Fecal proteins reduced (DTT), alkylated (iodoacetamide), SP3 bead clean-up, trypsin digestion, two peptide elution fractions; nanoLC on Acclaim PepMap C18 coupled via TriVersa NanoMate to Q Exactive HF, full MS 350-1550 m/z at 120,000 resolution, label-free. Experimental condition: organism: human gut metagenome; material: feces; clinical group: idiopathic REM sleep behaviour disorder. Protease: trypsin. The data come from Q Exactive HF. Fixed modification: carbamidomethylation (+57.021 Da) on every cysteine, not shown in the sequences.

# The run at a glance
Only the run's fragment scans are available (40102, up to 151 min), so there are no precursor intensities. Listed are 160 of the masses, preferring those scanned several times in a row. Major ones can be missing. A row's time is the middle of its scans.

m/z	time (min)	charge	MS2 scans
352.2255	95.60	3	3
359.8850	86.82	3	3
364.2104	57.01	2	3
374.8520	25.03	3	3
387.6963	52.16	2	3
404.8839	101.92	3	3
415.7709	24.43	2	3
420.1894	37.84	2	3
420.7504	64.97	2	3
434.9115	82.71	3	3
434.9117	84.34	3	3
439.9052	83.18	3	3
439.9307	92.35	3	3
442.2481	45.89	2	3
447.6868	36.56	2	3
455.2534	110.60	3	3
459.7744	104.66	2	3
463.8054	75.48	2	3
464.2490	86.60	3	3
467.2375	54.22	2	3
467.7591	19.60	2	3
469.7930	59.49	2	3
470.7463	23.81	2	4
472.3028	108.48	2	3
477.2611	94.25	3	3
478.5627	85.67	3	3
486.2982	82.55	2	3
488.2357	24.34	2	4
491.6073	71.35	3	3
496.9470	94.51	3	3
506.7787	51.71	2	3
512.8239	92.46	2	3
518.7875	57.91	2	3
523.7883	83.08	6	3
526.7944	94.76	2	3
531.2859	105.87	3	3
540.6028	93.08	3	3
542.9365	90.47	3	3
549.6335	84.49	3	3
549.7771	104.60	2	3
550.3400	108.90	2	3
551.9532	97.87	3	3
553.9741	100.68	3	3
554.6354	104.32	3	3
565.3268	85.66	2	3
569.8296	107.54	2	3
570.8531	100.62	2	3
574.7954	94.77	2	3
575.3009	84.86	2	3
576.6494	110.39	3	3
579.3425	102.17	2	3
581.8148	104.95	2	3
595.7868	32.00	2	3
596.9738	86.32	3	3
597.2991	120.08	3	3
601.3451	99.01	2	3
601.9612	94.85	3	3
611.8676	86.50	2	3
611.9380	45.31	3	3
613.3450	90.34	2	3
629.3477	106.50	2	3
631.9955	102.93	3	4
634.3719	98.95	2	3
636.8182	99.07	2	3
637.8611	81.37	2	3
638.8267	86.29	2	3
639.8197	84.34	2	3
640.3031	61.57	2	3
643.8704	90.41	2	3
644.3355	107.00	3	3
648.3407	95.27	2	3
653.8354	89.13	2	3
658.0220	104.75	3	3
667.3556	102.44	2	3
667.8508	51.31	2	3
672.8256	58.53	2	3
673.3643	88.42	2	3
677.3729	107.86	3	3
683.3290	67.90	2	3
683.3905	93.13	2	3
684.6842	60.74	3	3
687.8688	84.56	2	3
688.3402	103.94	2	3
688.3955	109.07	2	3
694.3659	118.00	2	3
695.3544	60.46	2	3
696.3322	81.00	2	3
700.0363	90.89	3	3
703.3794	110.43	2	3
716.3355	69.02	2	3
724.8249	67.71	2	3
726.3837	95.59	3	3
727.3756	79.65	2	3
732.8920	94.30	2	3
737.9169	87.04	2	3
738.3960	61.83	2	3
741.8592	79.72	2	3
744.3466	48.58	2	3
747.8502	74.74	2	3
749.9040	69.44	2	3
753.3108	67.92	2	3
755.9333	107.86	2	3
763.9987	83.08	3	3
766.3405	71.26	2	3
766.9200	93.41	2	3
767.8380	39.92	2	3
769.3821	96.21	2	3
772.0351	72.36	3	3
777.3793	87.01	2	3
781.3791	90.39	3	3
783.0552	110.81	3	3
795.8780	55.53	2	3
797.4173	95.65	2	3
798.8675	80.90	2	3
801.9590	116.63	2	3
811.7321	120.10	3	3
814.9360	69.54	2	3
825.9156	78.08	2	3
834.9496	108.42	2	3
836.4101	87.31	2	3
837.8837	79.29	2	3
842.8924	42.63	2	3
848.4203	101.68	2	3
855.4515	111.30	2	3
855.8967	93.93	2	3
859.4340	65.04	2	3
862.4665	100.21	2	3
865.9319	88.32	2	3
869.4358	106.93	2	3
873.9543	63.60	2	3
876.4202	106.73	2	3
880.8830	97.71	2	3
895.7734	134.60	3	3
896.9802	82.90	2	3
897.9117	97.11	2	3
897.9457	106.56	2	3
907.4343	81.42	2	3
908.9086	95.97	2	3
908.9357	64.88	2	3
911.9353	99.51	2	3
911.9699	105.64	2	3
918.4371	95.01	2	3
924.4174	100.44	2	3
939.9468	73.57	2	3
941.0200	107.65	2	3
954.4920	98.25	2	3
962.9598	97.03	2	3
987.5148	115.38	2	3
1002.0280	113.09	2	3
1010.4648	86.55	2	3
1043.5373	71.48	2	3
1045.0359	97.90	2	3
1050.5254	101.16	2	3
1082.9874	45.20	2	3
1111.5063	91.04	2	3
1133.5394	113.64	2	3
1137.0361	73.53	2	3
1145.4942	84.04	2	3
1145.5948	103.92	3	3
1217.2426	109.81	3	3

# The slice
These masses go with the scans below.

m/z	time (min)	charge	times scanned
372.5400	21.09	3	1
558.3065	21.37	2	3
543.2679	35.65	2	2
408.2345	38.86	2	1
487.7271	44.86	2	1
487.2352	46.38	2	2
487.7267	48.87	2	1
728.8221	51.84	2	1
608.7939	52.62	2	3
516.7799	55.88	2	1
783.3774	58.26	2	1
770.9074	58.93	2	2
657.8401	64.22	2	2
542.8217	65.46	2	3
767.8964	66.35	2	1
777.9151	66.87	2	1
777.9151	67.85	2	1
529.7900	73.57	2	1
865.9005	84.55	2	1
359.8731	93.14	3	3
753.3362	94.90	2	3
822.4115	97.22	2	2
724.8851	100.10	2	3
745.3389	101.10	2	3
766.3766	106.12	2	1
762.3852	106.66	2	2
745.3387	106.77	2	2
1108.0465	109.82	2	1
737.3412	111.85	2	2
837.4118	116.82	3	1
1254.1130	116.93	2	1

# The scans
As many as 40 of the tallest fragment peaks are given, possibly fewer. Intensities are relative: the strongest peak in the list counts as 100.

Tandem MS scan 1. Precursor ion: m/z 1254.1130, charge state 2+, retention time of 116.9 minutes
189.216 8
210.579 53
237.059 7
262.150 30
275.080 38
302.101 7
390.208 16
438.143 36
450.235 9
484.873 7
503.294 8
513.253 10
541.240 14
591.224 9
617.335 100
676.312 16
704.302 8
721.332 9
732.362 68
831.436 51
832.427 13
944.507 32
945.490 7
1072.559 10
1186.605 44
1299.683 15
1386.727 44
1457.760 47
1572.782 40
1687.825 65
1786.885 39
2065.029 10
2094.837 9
Explained peaks: [(262.150, "y2"), (275.080, "CN internal"), (390.208, "y3"), (438.143, "CNY internal"), (503.294, "y4"), (541.240, "b5-17"), (617.335, "y5"), (704.302, "b6-17"), (721.332, "b6"), (732.362, "y6"), (831.436, "y7"), (944.507, "y8"), (1072.559, "y9"), (1186.605, "y10"), (1299.683, "y11"), (1386.727, "y12"), (1457.760, "y13"), (1572.782, "y14"), (1687.825, "y15"), (1786.885, "y16")]
Best hit: IGICNYVDDASLNQIVDNIQSR (confidence 99%)

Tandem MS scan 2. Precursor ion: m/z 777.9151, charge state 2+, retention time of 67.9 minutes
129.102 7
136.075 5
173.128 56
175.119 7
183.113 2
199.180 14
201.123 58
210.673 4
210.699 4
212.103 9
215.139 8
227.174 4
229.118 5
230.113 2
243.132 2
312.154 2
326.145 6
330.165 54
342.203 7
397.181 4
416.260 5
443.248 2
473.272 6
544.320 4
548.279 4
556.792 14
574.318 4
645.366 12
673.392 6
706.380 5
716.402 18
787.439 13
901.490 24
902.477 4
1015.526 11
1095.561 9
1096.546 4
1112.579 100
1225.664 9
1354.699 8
Explained peaks: [(173.128, "a2"), (183.113, "b2-18"), (201.123, "b2"), (212.103, "PN internal"), (215.139, "EL-28 internal"), (229.118, "VE internal"), (230.113, "TQ internal"), (243.132, "EL internal"), (312.154, "b3-18"), (326.145, "PNN internal"), (330.165, "b3"), (342.203, "VEL internal"), (397.181, "PNNA internal"), (416.260, "y4"), (443.248, "b4"), (544.320, "y5"), (548.279, "y11-17^2+"), (556.792, "y11^2+"), (645.366, "y6"), (716.402, "y7"), (787.439, "y8"), (901.490, "y9"), (1015.526, "y10"), (1095.561, "y11-17"), (1112.579, "y11"), (1225.664, "y12"), (1354.699, "y13")]
Best hit: TVELPNNAATQGAVR[+14.0157] (confidence 30%); another sequence or form (confidence 70%)

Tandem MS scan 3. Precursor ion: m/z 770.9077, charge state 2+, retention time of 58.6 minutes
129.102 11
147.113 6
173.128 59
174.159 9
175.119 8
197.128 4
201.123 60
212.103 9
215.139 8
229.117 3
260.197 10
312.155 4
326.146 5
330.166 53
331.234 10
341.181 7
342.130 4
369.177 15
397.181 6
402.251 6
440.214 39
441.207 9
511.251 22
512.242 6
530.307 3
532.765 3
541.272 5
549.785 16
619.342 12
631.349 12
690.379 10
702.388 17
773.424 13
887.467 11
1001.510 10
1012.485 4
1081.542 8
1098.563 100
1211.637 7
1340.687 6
Explained peaks: [(173.128, "a2"), (175.119, "y1"), (201.123, "b2"), (212.103, "PN internal"), (229.117, "VE internal"), (312.155, "b3-18"), (326.146, "PNN internal"), (330.166, "b3"), (397.181, "PNNA internal"), (530.307, "y5"), (541.272, "y11-17^2+"), (549.785, "y11^2+"), (631.349, "y6"), (702.388, "y7"), (773.424, "y8"), (887.467, "y9"), (1001.510, "y10"), (1081.542, "y11-17"), (1098.563, "y11"), (1211.637, "y12"), (1340.687, "y13")]
Best hit: TVELPNNAATQGAVR (confidence 99%)

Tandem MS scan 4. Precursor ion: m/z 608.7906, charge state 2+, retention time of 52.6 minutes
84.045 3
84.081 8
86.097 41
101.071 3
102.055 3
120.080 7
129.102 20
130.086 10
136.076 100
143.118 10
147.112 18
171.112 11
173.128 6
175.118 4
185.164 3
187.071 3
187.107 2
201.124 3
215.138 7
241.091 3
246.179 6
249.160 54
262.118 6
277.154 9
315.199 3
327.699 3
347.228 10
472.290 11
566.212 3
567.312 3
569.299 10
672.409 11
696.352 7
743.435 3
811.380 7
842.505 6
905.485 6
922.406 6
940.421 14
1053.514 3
Explained peaks: [(84.045, "immonium E-18"), (84.081, "immonium K-17"), (86.097, "immonium L/I"), (102.055, "immonium E"), (129.102, "y1-18"), (130.086, "y1-17"), (136.076, "immonium Y"), (147.112, "y1"), (173.128, "TV-28 internal"), (187.071, "EG internal"), (201.124, "TV internal"), (246.179, "y2"), (249.160, "a2"), (277.154, "b2"), (347.228, "y3"), (567.312, "y5"), (696.352, "y6"), (811.380, "y7"), (922.406, "y8-18"), (940.421, "y8"), (1053.514, "y9")]
Best hit: YLEDEGYTVK (confidence 99%)

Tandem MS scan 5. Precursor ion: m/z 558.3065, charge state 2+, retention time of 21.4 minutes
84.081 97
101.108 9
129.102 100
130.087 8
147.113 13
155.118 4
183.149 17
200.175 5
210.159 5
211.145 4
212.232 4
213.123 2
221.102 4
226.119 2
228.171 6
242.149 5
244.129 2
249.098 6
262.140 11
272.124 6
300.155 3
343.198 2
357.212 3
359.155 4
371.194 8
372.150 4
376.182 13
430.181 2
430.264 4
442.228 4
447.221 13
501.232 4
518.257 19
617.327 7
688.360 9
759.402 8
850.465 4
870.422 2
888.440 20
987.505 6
Explained peaks: [(84.081, "immonium K-17"), (101.108, "a1"), (129.102, "y1-18"), (130.087, "y1-17"), (147.113, "y1"), (200.175, "a2"), (210.159, "b2-18"), (211.145, "b2-17"), (228.171, "b2"), (242.149, "AAV internal"), (244.129, "y2-18"), (262.140, "y2"), (272.124, "EAA internal"), (300.155, "y6-18^2+"), (357.212, "b3"), (359.155, "y3-17"), (371.194, "y8-18^2+"), (372.150, "AAND internal"), (376.182, "y3"), (447.221, "y4"), (501.232, "y5-17"), (518.257, "y5"), (617.327, "y6"), (688.360, "y7"), (759.402, "y8"), (870.422, "y9-18"), (888.440, "y9"), (987.505, "y10")]
Best hit: KVEAAVAANDK (confidence 99%)

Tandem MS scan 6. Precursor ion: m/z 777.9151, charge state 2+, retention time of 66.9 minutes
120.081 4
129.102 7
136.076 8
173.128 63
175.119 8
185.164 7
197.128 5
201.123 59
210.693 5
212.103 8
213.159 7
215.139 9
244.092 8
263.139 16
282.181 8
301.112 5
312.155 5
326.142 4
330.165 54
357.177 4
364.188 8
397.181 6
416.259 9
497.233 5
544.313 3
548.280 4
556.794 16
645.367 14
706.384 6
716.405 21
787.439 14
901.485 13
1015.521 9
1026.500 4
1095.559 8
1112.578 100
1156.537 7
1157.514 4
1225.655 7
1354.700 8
Explained peaks: [(173.128, "a2"), (201.123, "b2"), (212.103, "PN internal"), (312.155, "b3-18"), (326.142, "PNN internal"), (330.165, "b3"), (397.181, "PNNA internal"), (416.259, "y4"), (544.313, "y5"), (548.280, "y11-17^2+"), (556.794, "y11^2+"), (645.367, "y6"), (716.405, "y7"), (787.439, "y8"), (901.485, "y9"), (1015.521, "y10"), (1095.559, "y11-17"), (1112.578, "y11"), (1225.655, "y12"), (1354.700, "y13")]
Best hit: TVELPNNAATQGAVR[+14.0157] (confidence 35%); another sequence or form (confidence 65%)

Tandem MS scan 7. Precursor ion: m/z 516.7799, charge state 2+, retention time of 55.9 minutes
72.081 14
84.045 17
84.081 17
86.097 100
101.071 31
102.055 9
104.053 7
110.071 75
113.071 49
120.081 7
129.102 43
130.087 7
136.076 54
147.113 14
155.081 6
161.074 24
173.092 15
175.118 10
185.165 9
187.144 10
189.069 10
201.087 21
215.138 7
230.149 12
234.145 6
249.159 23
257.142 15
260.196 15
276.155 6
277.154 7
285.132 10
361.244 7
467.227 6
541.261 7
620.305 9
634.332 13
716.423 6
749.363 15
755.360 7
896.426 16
Explained peaks: [(72.081, "immonium V"), (84.045, "immonium Q-17"), (84.081, "immonium K-17"), (86.097, "immonium L/I"), (101.071, "immonium Q"), (104.053, "immonium M"), (161.074, "a2"), (189.069, "b2"), (260.196, "y2"), (361.244, "y3"), (716.423, "y7"), (755.360, "b8-18")]
Best hit: GMQAANVTKL (confidence 90%)

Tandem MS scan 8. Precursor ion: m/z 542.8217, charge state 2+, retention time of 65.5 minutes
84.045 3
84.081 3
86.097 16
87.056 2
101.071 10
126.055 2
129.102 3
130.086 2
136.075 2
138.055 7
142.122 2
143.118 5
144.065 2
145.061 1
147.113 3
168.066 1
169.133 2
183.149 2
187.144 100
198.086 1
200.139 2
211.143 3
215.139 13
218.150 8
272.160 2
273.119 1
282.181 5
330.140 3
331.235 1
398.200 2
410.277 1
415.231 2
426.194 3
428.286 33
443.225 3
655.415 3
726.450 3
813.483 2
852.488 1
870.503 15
Explained peaks: [(84.081, "immonium K-17"), (86.097, "immonium L/I"), (87.056, "immonium N"), (129.102, "y1-18"), (130.086, "y1-17"), (145.061, "GS internal"), (147.113, "y1"), (183.149, "LP-28 internal"), (187.144, "a2"), (200.139, "y2-18"), (211.143, "LP internal"), (215.139, "b2"), (218.150, "y2"), (272.160, "b3"), (273.119, "SAN internal"), (282.181, "PLA internal"), (330.140, "GSAN internal"), (331.235, "y3"), (410.277, "y4-18"), (428.286, "y4"), (655.415, "y6"), (726.450, "y7"), (813.483, "y8"), (852.488, "y9-18"), (870.503, "y9")]
Best hit: TLGSANLPLAK (confidence 99%)

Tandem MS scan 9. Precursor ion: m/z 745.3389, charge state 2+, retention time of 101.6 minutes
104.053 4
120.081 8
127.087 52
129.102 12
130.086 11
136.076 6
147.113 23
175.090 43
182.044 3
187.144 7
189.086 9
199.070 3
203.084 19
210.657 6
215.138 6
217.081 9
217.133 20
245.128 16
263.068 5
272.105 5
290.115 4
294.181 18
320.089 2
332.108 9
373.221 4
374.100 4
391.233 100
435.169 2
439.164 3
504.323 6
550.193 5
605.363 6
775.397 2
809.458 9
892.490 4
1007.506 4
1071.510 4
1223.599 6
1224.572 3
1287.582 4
Explained peaks: [(104.053, "immonium M"), (120.081, "immonium F"), (129.102, "y1-18"), (130.086, "y1-17"), (147.113, "y1"), (175.090, "MA-28 internal"), (187.144, "TI-28 internal"), (203.084, "MA internal"), (215.138, "TI internal"), (217.133, "PF-28 internal"), (245.128, "PF internal"), (263.068, "DM[+15.9949] internal"), (272.105, "b3-18"), (290.115, "b3"), (294.181, "y2"), (320.089, "DM[+15.9949]G internal"), (373.221, "y3-18"), (391.233, "y3"), (504.323, "y4"), (605.363, "y5"), (809.458, "y7"), (892.490, "y8-64"), (1071.510, "y9")]
Best hit: SMAEDM[+15.9949]GFTIPFK (confidence 99%)

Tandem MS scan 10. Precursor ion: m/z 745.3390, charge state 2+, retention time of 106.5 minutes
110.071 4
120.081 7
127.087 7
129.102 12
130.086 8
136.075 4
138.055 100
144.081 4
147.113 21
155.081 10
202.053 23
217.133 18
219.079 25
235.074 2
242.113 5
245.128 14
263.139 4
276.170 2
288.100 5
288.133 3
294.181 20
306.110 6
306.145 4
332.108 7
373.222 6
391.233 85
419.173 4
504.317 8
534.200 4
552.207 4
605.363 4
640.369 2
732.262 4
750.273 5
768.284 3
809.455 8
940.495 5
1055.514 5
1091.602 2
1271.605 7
The same precursor as scan 9, but 5 min later. A modification may sit on another residue here, which would move the fragments between the two sites. The peaks in common include that scan's y1, y2, y3, y4, y5 and y7.
Explained peaks: [(120.081, "immonium F"), (129.102, "y1-18"), (130.086, "y1-17"), (147.113, "y1"), (235.074, "b2"), (242.113, "b3-64"), (276.170, "y2-18"), (288.100, "b3-18"), (288.133, "GFT-18 internal"), (294.181, "y2"), (306.110, "b3"), (306.145, "GFT internal"), (373.222, "y3-18"), (391.233, "y3"), (504.317, "y4"), (605.363, "y5"), (809.455, "y7"), (940.495, "y8"), (1055.514, "y9")]
Best hit: SM[+15.9949]AEDMGFTIPFK (confidence 99%)

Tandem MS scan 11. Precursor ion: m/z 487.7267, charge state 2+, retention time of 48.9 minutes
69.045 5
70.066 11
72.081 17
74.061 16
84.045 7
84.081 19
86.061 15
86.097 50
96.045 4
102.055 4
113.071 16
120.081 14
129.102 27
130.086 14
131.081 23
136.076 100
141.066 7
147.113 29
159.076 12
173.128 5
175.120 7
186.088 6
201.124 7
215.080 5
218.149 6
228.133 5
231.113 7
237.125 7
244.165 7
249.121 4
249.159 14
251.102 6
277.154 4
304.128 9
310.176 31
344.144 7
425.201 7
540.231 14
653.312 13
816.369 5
Explained peaks: [(74.061, "immonium T"), (84.081, "immonium K-17"), (86.097, "immonium L/I"), (129.102, "y1-18"), (130.086, "y1-17"), (131.081, "a2"), (136.076, "immonium Y"), (141.066, "b2-18"), (147.113, "y1"), (159.076, "b2"), (249.159, "YL-28 internal"), (277.154, "YL internal"), (304.128, "b3-18"), (310.176, "y2"), (344.144, "LDN[+0.9840] internal"), (425.201, "y3"), (540.231, "y4"), (653.312, "y5"), (816.369, "y6")]
Best hit: GTYLDN[+0.9840]YK (confidence 99%)

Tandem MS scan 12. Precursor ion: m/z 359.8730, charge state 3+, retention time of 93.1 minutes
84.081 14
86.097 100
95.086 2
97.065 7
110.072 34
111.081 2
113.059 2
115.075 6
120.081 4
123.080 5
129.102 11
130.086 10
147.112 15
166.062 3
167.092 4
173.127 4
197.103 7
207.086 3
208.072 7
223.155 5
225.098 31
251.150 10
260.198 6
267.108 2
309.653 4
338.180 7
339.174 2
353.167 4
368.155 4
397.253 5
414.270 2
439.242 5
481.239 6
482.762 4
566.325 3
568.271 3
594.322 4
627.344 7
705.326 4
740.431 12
Explained peaks: [(84.081, "immonium K-17"), (86.097, "immonium L/I"), (110.072, "immonium H"), (129.102, "y1-18"), (130.086, "y1-17"), (147.112, "y1"), (173.127, "a2"), (197.103, "SH-28 internal"), (207.086, "SH-18 internal"), (223.155, "HL-28 internal"), (225.098, "SH internal"), (251.150, "HL internal"), (260.198, "y2"), (267.108, "EH internal"), (338.180, "b3"), (368.155, "TEH internal"), (397.253, "y3"), (439.242, "y7^2+"), (481.239, "HLTE internal"), (482.762, "y8^2+"), (627.344, "y5"), (740.431, "y6")]
Best hit: ISHLTEHLK (confidence 99%)

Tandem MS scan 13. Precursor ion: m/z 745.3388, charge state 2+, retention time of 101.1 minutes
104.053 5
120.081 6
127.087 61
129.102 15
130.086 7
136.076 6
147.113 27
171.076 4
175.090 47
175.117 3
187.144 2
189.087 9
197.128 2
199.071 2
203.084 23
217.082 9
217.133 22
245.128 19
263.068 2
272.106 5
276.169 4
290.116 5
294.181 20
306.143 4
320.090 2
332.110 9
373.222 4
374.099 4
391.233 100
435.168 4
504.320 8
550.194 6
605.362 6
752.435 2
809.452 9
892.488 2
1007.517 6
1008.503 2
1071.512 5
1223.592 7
The same precursor as scan 9. Recurring here: scan 9's b3, y1, y2, y3, y4, y5, y7 and y9.
Explained peaks: [(104.053, "immonium M"), (120.081, "immonium F"), (129.102, "y1-18"), (130.086, "y1-17"), (147.113, "y1"), (175.090, "MA-28 internal"), (203.084, "MA internal"), (217.133, "PF-28 internal"), (245.128, "PF internal"), (263.068, "DM[+15.9949] internal"), (272.106, "b3-18"), (276.169, "y2-18"), (290.116, "b3"), (294.181, "y2"), (306.143, "GFT internal"), (320.090, "DM[+15.9949]G internal"), (373.222, "y3-18"), (391.233, "y3"), (504.320, "y4"), (605.362, "y5"), (752.435, "y6"), (809.452, "y7"), (892.488, "y8-64"), (1007.517, "y9-64"), (1071.512, "y9")]
Best hit: SMAEDM[+15.9949]GFTIPFK (confidence 99%)

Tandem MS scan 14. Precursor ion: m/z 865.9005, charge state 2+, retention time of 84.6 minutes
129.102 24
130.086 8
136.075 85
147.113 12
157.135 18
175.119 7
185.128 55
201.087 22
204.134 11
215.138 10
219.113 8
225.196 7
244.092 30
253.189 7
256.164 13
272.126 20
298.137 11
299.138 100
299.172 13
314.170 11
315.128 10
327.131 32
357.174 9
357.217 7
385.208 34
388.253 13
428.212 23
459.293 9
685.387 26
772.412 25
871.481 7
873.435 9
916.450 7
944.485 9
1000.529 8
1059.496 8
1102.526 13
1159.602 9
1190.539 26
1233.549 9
Explained peaks: [(129.102, "y1-18"), (130.086, "y1-17"), (136.075, "immonium Y"), (147.113, "y1"), (157.135, "AL-28 internal"), (185.128, "AL internal"), (201.087, "EA internal"), (204.134, "y2"), (256.164, "ALA internal"), (298.137, "PEA internal"), (299.138, "a2"), (314.170, "EAL internal"), (327.131, "b2"), (385.208, "EALA internal"), (388.253, "y4"), (459.293, "y5"), (685.387, "y7"), (772.412, "y8"), (871.481, "y9"), (1000.529, "y10")]
Best hit: YYMDGTEVSPEALAGK (confidence 99%)

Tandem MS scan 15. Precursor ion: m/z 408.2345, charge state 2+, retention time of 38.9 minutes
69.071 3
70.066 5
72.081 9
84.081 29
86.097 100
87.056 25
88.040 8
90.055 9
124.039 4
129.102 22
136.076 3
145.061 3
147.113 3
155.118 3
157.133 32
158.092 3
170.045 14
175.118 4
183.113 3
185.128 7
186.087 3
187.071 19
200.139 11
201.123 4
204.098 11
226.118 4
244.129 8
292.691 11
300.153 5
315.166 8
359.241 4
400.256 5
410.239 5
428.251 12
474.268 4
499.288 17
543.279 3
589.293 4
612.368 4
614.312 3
Explained peaks: [(84.081, "immonium K-17"), (86.097, "immonium L/I"), (87.056, "immonium N"), (88.040, "immonium D"), (90.055, "y1"), (157.133, "a2"), (185.128, "b2"), (186.087, "y2-18"), (187.071, "y2-17"), (204.098, "y2"), (244.129, "KD internal"), (300.153, "y3-17"), (315.166, "KDA internal"), (400.256, "a4"), (410.239, "b4-18"), (428.251, "b4"), (499.288, "b5"), (612.368, "b6"), (614.312, "y6-17")]
Best hit: ALKDAINA (confidence 85%); another sequence or form (confidence 15%)

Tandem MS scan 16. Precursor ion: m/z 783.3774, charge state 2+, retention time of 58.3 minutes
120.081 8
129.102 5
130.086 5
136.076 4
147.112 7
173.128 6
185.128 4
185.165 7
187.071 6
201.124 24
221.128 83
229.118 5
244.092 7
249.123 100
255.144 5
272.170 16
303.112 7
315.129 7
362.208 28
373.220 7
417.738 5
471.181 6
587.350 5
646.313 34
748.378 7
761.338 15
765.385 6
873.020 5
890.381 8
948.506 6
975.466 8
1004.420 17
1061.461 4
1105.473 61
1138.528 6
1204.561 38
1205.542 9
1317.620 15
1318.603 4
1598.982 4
Explained peaks: [(120.081, "immonium F"), (173.128, "VT-28 internal"), (201.124, "VT internal"), (221.128, "a2"), (244.092, "NE internal"), (249.123, "b2"), (255.144, "y2-17"), (272.170, "y2"), (362.208, "b3"), (373.220, "y3"), (646.313, "y6"), (761.338, "y7"), (890.381, "y8"), (1004.420, "y9"), (1105.473, "y10"), (1317.620, "y12")]
Best hit: TFIVTNEDGSETPR (confidence 99%)

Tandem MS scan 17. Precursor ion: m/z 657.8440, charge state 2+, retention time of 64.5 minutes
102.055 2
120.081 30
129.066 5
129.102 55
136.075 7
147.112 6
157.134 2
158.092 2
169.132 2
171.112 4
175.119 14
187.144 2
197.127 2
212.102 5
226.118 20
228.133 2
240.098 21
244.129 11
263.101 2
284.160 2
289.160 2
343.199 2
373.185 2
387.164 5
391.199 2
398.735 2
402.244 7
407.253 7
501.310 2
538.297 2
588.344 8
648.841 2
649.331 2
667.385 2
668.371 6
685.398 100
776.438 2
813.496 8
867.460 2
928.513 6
Explained peaks: [(120.081, "immonium F"), (158.092, "y1-17"), (175.119, "y1"), (212.102, "a2"), (228.133, "LN internal"), (240.098, "b2"), (244.129, "DK internal"), (263.101, "FD internal"), (284.160, "PSV internal"), (289.160, "y2"), (343.199, "y6^2+"), (387.164, "b3"), (391.199, "FDK internal"), (398.735, "y7-17^2+"), (402.244, "y3"), (407.253, "y7^2+"), (501.310, "y4"), (538.297, "y9^2+"), (588.344, "y5"), (648.841, "p-18^2+"), (649.331, "p-17^2+"), (667.385, "y6-18"), (668.371, "y6-17"), (685.398, "y6"), (813.496, "y7"), (928.513, "y8")]
Best hit: [-17.0265]-QQFDKPSVLNR (confidence 99%)

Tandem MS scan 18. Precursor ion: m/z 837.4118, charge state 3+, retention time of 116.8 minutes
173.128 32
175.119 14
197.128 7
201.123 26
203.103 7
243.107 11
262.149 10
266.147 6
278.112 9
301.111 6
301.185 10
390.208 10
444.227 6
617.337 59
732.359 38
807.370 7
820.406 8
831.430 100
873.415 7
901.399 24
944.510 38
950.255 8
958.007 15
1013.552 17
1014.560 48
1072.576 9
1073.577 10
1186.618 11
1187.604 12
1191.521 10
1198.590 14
Explained peaks: [(173.128, "SL-28 internal"), (175.119, "y1"), (201.123, "SL internal"), (243.107, "NQ internal"), (262.149, "y2"), (278.112, "NY internal"), (390.208, "y3"), (444.227, "b4"), (617.337, "y5"), (732.359, "y6"), (820.406, "b7"), (831.430, "y7"), (944.510, "y8"), (1072.576, "y9"), (1073.577, "y9 isotope"), (1186.618, "y10")]
Best hit: IGICNYVDDASLNQIVDNIQSR as its M+3 isotope (confidence 80%); IGICNYVDDASLN[+0.9840]QIVDNIQSR as its M+2 isotope (confidence 10%); IGICN[+0.9840]YVDDASLNQIVDNIQSR as its M+2 isotope (confidence 5%)

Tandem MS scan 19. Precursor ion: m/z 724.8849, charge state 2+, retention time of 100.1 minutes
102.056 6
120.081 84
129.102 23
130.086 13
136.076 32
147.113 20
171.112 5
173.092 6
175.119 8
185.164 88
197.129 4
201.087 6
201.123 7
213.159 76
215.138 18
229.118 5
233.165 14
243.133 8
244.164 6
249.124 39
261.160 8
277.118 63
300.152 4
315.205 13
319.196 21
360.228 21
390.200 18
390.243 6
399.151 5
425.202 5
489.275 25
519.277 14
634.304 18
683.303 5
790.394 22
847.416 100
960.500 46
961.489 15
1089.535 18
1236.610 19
Explained peaks: [(102.056, "immonium E"), (120.081, "immonium F"), (129.102, "y1-18"), (130.086, "y1-17"), (147.113, "y1"), (171.112, "IG internal"), (173.092, "AT internal"), (185.164, "a2"), (201.087, "EA internal"), (201.123, "y2-17"), (213.159, "b2"), (215.138, "EI-28 internal"), (233.165, "LF-28 internal"), (243.133, "EI internal"), (249.124, "FE-28 internal"), (261.160, "LF internal"), (277.118, "FE internal"), (319.196, "y3"), (360.228, "b3"), (390.200, "LFE internal"), (489.275, "b4"), (519.277, "y5"), (634.304, "y6"), (790.394, "y8"), (847.416, "y9"), (960.500, "y10"), (1089.535, "y11"), (1236.610, "y12")]
Best hit: VLFEIGGVDEATAK (confidence 99%)

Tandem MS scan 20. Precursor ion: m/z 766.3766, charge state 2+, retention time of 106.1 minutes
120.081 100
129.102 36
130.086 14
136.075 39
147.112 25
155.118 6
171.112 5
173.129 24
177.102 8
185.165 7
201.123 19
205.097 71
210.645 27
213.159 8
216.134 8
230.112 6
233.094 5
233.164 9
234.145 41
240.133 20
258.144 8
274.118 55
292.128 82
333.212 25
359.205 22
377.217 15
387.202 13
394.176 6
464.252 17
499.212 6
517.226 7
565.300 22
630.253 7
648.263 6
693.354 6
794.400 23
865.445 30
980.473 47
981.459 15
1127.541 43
Explained peaks: [(120.081, "immonium F"), (129.102, "y1-18"), (130.086, "y1-17"), (147.112, "y1"), (173.129, "SL-28 internal"), (177.102, "a2"), (201.123, "SL internal"), (205.097, "b2"), (216.134, "y2-18"), (230.112, "TQ internal"), (233.094, "TM internal"), (234.145, "y2"), (240.133, "GSL-18 internal"), (258.144, "GSL internal"), (274.118, "b3-18"), (292.128, "b3"), (333.212, "y3"), (387.202, "b4-18"), (464.252, "y4"), (565.300, "y5"), (693.354, "y6"), (794.400, "y7"), (865.445, "y8"), (980.473, "y9"), (1127.541, "y10")]
Best hit: FGSLFDATQTMVSK (confidence 99%)

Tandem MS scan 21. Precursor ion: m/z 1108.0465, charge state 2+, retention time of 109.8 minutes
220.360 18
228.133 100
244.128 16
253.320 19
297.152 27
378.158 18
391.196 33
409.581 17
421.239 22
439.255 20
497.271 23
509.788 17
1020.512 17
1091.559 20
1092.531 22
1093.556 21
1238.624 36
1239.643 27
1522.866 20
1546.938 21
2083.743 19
Explained peaks: [(228.133, "b2"), (391.196, "b3"), (1020.512, "y9"), (1091.559, "y10"), (1238.624, "y11")]
Best hit: LNYVDEEIFATDDTVDKVK as its M+1 isotope (confidence 90%)

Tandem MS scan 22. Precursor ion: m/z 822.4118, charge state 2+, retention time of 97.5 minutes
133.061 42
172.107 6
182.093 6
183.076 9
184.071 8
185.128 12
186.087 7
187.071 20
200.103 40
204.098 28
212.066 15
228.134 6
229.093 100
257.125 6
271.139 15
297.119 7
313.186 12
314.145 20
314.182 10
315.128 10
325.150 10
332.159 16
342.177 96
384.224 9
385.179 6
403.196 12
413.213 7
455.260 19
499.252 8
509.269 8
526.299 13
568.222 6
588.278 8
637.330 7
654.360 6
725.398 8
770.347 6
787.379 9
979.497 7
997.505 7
Explained peaks: [(133.061, "y1"), (172.107, "AQ-28 internal"), (185.128, "LA internal"), (186.087, "y2-18"), (187.071, "y2-17"), (200.103, "AQ internal"), (204.098, "y2"), (212.066, "b2-17"), (228.134, "NI internal"), (229.093, "b2"), (257.125, "QAG internal"), (271.139, "AQA internal"), (313.186, "LAQ internal"), (314.145, "y3-18"), (314.182, "a3"), (315.128, "y3-17"), (325.150, "b3-17"), (332.159, "y3"), (342.177, "b3"), (384.224, "LAQA internal"), (403.196, "y4"), (455.260, "b4"), (499.252, "y5-17"), (509.269, "b5-17"), (526.299, "b5"), (637.330, "b6-17"), (654.360, "b6"), (725.398, "b7"), (979.497, "b10-18"), (997.505, "b10")]
Best hit: NNILAQAGQSMLAQAN (confidence 99%)

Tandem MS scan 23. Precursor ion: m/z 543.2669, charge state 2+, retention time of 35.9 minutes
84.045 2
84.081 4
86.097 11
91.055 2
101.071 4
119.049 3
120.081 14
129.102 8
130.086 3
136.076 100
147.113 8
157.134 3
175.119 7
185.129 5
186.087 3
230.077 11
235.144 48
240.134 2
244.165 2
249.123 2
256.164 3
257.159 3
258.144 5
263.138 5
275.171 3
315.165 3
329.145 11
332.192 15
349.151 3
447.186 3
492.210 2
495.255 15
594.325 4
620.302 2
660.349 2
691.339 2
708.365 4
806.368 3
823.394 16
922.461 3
Explained peaks: [(84.045, "immonium Q-17"), (84.081, "immonium K-17"), (101.071, "immonium Q"), (129.102, "y1-18"), (130.086, "y1-17"), (136.076, "immonium Y"), (147.113, "y1"), (186.087, "GQ internal"), (230.077, "DN internal"), (235.144, "a2"), (257.159, "y2-18"), (258.144, "y2-17"), (263.138, "b2"), (275.171, "y2"), (315.165, "y3-17"), (329.145, "VDN internal"), (332.192, "y3"), (349.151, "YGQ internal"), (492.210, "b4"), (495.255, "y4"), (594.325, "y5"), (691.339, "y6-17"), (708.365, "y6"), (806.368, "y7-17"), (823.394, "y7"), (922.461, "y8")]
Best hit: YVDNVYGQK (confidence 99%)

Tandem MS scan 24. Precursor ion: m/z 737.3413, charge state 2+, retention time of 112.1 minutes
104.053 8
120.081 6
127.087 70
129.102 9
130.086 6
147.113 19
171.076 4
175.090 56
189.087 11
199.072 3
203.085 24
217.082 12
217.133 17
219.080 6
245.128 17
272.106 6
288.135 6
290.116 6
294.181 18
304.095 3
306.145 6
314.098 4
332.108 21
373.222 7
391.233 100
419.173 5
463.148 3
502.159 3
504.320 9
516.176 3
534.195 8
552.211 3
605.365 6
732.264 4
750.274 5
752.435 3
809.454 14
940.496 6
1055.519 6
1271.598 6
Relative to scan 13, this peptide measures about 15.99 Da lighter. Shared peaks include that scan's b3, y1, y2, y3, y4, y5, y6 and y7. Shifted by that mass: scan 13's y9 to 1055.519.
Explained peaks: [(104.053, "immonium M"), (120.081, "immonium F"), (129.102, "y1-18"), (130.086, "y1-17"), (147.113, "y1"), (175.090, "MA-28 internal"), (203.085, "MA internal"), (217.133, "PF-28 internal"), (219.080, "b2"), (245.128, "PF internal"), (272.106, "b3-18"), (288.135, "GFT-18 internal"), (290.116, "b3"), (294.181, "y2"), (304.095, "DMG internal"), (306.145, "GFT internal"), (373.222, "y3-18"), (391.233, "y3"), (504.320, "y4"), (516.176, "b5-18"), (605.365, "y5"), (752.435, "y6"), (809.454, "y7"), (940.496, "y8"), (1055.519, "y9")]
Best hit: SMAEDMGFTIPFK (confidence 99%)

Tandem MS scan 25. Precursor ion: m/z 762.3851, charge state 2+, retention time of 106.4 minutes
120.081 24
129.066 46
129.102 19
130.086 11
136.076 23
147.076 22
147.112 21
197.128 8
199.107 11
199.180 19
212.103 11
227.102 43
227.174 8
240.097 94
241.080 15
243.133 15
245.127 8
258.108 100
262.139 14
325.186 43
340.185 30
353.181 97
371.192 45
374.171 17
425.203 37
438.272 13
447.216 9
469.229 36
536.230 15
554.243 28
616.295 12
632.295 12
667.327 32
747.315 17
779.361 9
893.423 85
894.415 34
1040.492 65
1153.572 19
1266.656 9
Explained peaks: [(120.081, "immonium F"), (129.102, "y1-18"), (130.086, "y1-17"), (136.076, "immonium Y"), (147.112, "y1"), (199.107, "PE-28 internal"), (199.180, "II-28 internal"), (227.102, "PE internal"), (227.174, "II internal"), (240.097, "b2-18"), (241.080, "b2-17"), (243.133, "EI internal"), (245.127, "FP internal"), (258.108, "b2"), (262.139, "y2"), (340.185, "PEI internal"), (353.181, "b3-18"), (371.192, "b3"), (374.171, "FPE internal"), (425.203, "y3"), (447.216, "y7^2+"), (469.229, "PEIE internal"), (536.230, "y4-18"), (554.243, "y4"), (632.295, "PEIEY internal"), (667.327, "y5"), (747.315, "PEIEYD internal"), (893.423, "y7"), (1040.492, "y8"), (1153.572, "y9"), (1266.656, "y10")]
Best hit: EQIIFPEIEYDK (confidence 50%); EQLIFPEIEYDK (confidence 50%)

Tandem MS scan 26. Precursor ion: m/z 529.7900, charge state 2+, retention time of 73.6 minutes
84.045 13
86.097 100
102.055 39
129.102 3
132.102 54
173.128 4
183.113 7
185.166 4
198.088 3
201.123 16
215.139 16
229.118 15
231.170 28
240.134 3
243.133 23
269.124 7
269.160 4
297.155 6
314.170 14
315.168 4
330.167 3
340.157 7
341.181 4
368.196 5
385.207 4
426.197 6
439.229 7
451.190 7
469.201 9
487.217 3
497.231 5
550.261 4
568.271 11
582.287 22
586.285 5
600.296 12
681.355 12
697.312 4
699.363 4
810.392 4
Explained peaks: [(84.045, "immonium E-18"), (86.097, "immonium L/I"), (102.055, "immonium E"), (132.102, "y1"), (173.128, "TV-28 internal"), (183.113, "TV-18 internal"), (201.123, "TV internal"), (215.139, "a2"), (229.118, "VE internal"), (231.170, "y2"), (243.133, "b2"), (314.170, "b3"), (330.167, "TVE internal"), (385.207, "b4"), (582.287, "b7-18"), (600.296, "b7"), (681.355, "b8-18"), (699.363, "b8"), (810.392, "b9-18")]
Best hit: IEAAGGTVEVI (confidence 99%)

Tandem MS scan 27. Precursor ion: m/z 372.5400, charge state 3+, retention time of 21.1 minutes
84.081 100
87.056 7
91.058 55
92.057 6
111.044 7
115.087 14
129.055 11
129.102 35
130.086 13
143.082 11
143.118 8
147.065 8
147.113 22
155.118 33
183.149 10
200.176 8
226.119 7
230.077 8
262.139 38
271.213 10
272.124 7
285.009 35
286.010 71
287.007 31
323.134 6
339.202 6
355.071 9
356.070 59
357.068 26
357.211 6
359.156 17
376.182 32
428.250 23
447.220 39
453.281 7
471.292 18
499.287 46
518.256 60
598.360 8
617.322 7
Same neutral mass as scan 5, in a different charge state and at about the same time. Recurring here: scan 5's b3, y1, y2, y3, y4, y5 and y6.
Explained peaks: [(84.081, "immonium K-17"), (87.056, "immonium N"), (129.102, "y1-18"), (130.086, "y1-17"), (147.113, "y1"), (200.176, "a2"), (262.139, "y2"), (272.124, "EAA internal"), (339.202, "b3-18"), (357.211, "b3"), (359.156, "y3-17"), (376.182, "y3"), (428.250, "b4"), (447.220, "y4"), (471.292, "a5"), (499.287, "b5"), (518.256, "y5"), (598.360, "b6"), (617.322, "y6")]
Best hit: KVEAAVAANDK (confidence 99%)

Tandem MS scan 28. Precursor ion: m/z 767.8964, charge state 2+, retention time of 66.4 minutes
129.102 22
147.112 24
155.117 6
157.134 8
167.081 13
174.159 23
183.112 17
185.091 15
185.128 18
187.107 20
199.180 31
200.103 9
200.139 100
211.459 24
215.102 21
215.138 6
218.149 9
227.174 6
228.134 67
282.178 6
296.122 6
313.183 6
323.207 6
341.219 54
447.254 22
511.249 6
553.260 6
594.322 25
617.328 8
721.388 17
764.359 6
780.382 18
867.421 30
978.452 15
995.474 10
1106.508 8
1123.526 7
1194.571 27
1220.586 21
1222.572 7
Explained peaks: [(129.102, "y1-18"), (147.112, "y1"), (157.134, "LA-28 internal"), (185.128, "LA internal"), (199.180, "LL-28 internal"), (200.103, "AQ internal"), (200.139, "a2"), (218.149, "y2"), (227.174, "LL internal"), (228.134, "b2"), (313.183, "LAQ internal"), (323.207, "b3-18"), (341.219, "b3"), (447.254, "y4"), (553.260, "y10-18^2+"), (594.322, "y5"), (780.382, "y7"), (867.421, "y8"), (978.452, "y9-17"), (995.474, "y9"), (1106.508, "y10-17"), (1123.526, "y10"), (1194.571, "y11")]
Best hit: NLLAQQSGEFTQAK (confidence 99%)

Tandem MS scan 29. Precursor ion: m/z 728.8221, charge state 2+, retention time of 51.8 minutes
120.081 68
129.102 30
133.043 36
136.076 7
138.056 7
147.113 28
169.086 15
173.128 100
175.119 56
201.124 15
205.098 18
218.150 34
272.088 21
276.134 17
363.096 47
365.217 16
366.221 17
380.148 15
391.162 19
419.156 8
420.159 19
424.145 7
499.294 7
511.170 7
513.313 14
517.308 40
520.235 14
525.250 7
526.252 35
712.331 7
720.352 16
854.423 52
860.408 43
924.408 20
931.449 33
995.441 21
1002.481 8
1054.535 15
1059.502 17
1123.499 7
Explained peaks: [(120.081, "immonium F"), (175.119, "y1"), (276.134, "FGA internal"), (391.162, "b4"), (520.235, "y4"), (720.352, "y6"), (860.408, "y8-64"), (924.408, "y8"), (931.449, "y9-64"), (995.441, "y9"), (1002.481, "y10-64"), (1059.502, "y11-64"), (1123.499, "y11")]
Best hit: ADFGAAGM[+15.9949]TVTEDR (confidence 99%)

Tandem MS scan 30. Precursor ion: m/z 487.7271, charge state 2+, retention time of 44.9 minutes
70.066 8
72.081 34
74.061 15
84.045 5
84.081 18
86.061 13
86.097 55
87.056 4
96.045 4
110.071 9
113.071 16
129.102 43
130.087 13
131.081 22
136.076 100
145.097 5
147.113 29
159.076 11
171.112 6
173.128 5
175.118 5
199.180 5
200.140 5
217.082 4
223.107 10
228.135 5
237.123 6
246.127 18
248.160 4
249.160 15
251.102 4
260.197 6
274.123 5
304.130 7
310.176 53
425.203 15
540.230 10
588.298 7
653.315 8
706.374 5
Same precursor as scan 11, but 4 min earlier. The peaks in common include scan 11's b2, y1, y2, y3, y4 and y5.
Explained peaks: [(74.061, "immonium T"), (84.081, "immonium K-17"), (86.097, "immonium L/I"), (129.102, "y1-18"), (130.087, "y1-17"), (131.081, "a2"), (136.076, "immonium Y"), (147.113, "y1"), (159.076, "b2"), (304.130, "b3-18"), (310.176, "y2"), (425.203, "y3"), (540.230, "y4"), (653.315, "y5")]
Best hit: GTYLDN[+0.9840]YK (confidence 99%)

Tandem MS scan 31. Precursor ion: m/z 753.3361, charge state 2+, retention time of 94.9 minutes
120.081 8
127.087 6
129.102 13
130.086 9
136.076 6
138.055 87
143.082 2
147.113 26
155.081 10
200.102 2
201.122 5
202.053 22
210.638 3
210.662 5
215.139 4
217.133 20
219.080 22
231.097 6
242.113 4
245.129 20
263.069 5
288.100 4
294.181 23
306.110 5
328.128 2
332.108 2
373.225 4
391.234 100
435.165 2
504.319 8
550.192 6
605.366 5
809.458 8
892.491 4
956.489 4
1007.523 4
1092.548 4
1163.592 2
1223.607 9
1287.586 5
Against scan 10, this peptide measures about 15.99 Da heavier. Recurring here: scan 10's b3, y1, y2, y3, y4, y5 and y7. Shifted by that mass: that scan's y8 to 956.489.
Explained peaks: [(120.081, "immonium F"), (129.102, "y1-18"), (130.086, "y1-17"), (147.113, "y1"), (215.139, "TI internal"), (217.133, "PF-28 internal"), (219.080, "M[+15.9949]A internal"), (242.113, "b3-64"), (245.129, "PF internal"), (263.069, "DM[+15.9949] internal"), (288.100, "b3-18"), (294.181, "y2"), (306.110, "b3"), (373.225, "y3-18"), (391.234, "y3"), (504.319, "y4"), (605.366, "y5"), (809.458, "y7"), (892.491, "y8-64"), (956.489, "y8"), (1007.523, "y9-64")]
Best hit: SM[+15.9949]AEDM[+15.9949]GFTIPFK (confidence 99%)

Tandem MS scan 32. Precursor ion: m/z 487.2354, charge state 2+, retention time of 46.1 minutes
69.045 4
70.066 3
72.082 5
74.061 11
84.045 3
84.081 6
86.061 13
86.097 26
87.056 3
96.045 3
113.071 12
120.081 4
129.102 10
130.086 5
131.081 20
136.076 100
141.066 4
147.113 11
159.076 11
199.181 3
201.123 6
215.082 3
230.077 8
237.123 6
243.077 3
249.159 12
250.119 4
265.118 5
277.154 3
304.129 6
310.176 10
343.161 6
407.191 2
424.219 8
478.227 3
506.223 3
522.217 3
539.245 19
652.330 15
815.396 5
Relative to scan 11, the neutral mass is about 0.98 Da lighter. Recurring here: scan 11's b2, y1 and y2. Shifted by that mass: that scan's y3 to 424.219, y4 to 539.245, y5 to 652.330, y6 to 815.396.
Explained peaks: [(74.061, "immonium T"), (84.081, "immonium K-17"), (86.097, "immonium L/I"), (87.056, "immonium N"), (129.102, "y1-18"), (130.086, "y1-17"), (131.081, "a2"), (136.076, "immonium Y"), (141.066, "b2-18"), (147.113, "y1"), (159.076, "b2"), (230.077, "DN internal"), (237.123, "TY-28 internal"), (249.159, "YL-28 internal"), (265.118, "TY internal"), (277.154, "YL internal"), (304.129, "b3-18"), (310.176, "y2"), (343.161, "LDN internal"), (407.191, "y3-17"), (424.219, "y3"), (478.227, "p-18^2+"), (506.223, "YLDN internal"), (522.217, "y4-17"), (539.245, "y4"), (652.330, "y5"), (815.396, "y6")]
Best hit: GTYLDNYK (confidence 99%)

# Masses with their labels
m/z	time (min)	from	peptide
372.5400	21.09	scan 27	KVEAAVAANDK
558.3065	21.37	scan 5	KVEAAVAANDK
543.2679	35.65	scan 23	YVDNVYGQK
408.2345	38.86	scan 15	ALKDAINA
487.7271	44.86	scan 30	GTYLDN[+0.9840]YK
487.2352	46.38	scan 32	GTYLDNYK
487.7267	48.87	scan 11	GTYLDN[+0.9840]YK
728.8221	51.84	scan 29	ADFGAAGM[+15.9949]TVTEDR
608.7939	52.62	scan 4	YLEDEGYTVK
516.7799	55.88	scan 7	GMQAANVTKL
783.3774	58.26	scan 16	TFIVTNEDGSETPR
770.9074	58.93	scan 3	TVELPNNAATQGAVR
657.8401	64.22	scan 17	[-17.0265]-QQFDKPSVLNR
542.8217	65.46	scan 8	TLGSANLPLAK
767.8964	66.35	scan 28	NLLAQQSGEFTQAK
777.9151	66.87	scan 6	TVELPNNAATQGAVR[+14.0157] (only a guess)
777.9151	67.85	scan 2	TVELPNNAATQGAVR[+14.0157] (only a guess)
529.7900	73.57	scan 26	IEAAGGTVEVI
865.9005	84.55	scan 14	YYMDGTEVSPEALAGK
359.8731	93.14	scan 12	ISHLTEHLK
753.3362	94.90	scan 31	SM[+15.9949]AEDM[+15.9949]GFTIPFK
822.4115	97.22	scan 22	NNILAQAGQSMLAQAN
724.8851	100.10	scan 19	VLFEIGGVDEATAK
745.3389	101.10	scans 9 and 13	SMAEDM[+15.9949]GFTIPFK
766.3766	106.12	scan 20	FGSLFDATQTMVSK
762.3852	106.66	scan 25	EQIIFPEIEYDK (I or L uncertain)
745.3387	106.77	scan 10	SM[+15.9949]AEDMGFTIPFK
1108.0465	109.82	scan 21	LNYVDEEIFATDDTVDKVK as its M+1 isotope
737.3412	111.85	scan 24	SMAEDMGFTIPFK
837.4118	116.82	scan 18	IGICNYVDDASLNQIVDNIQSR as its M+3 isotope (uncertain)
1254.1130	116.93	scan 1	IGICNYVDDASLNQIVDNIQSR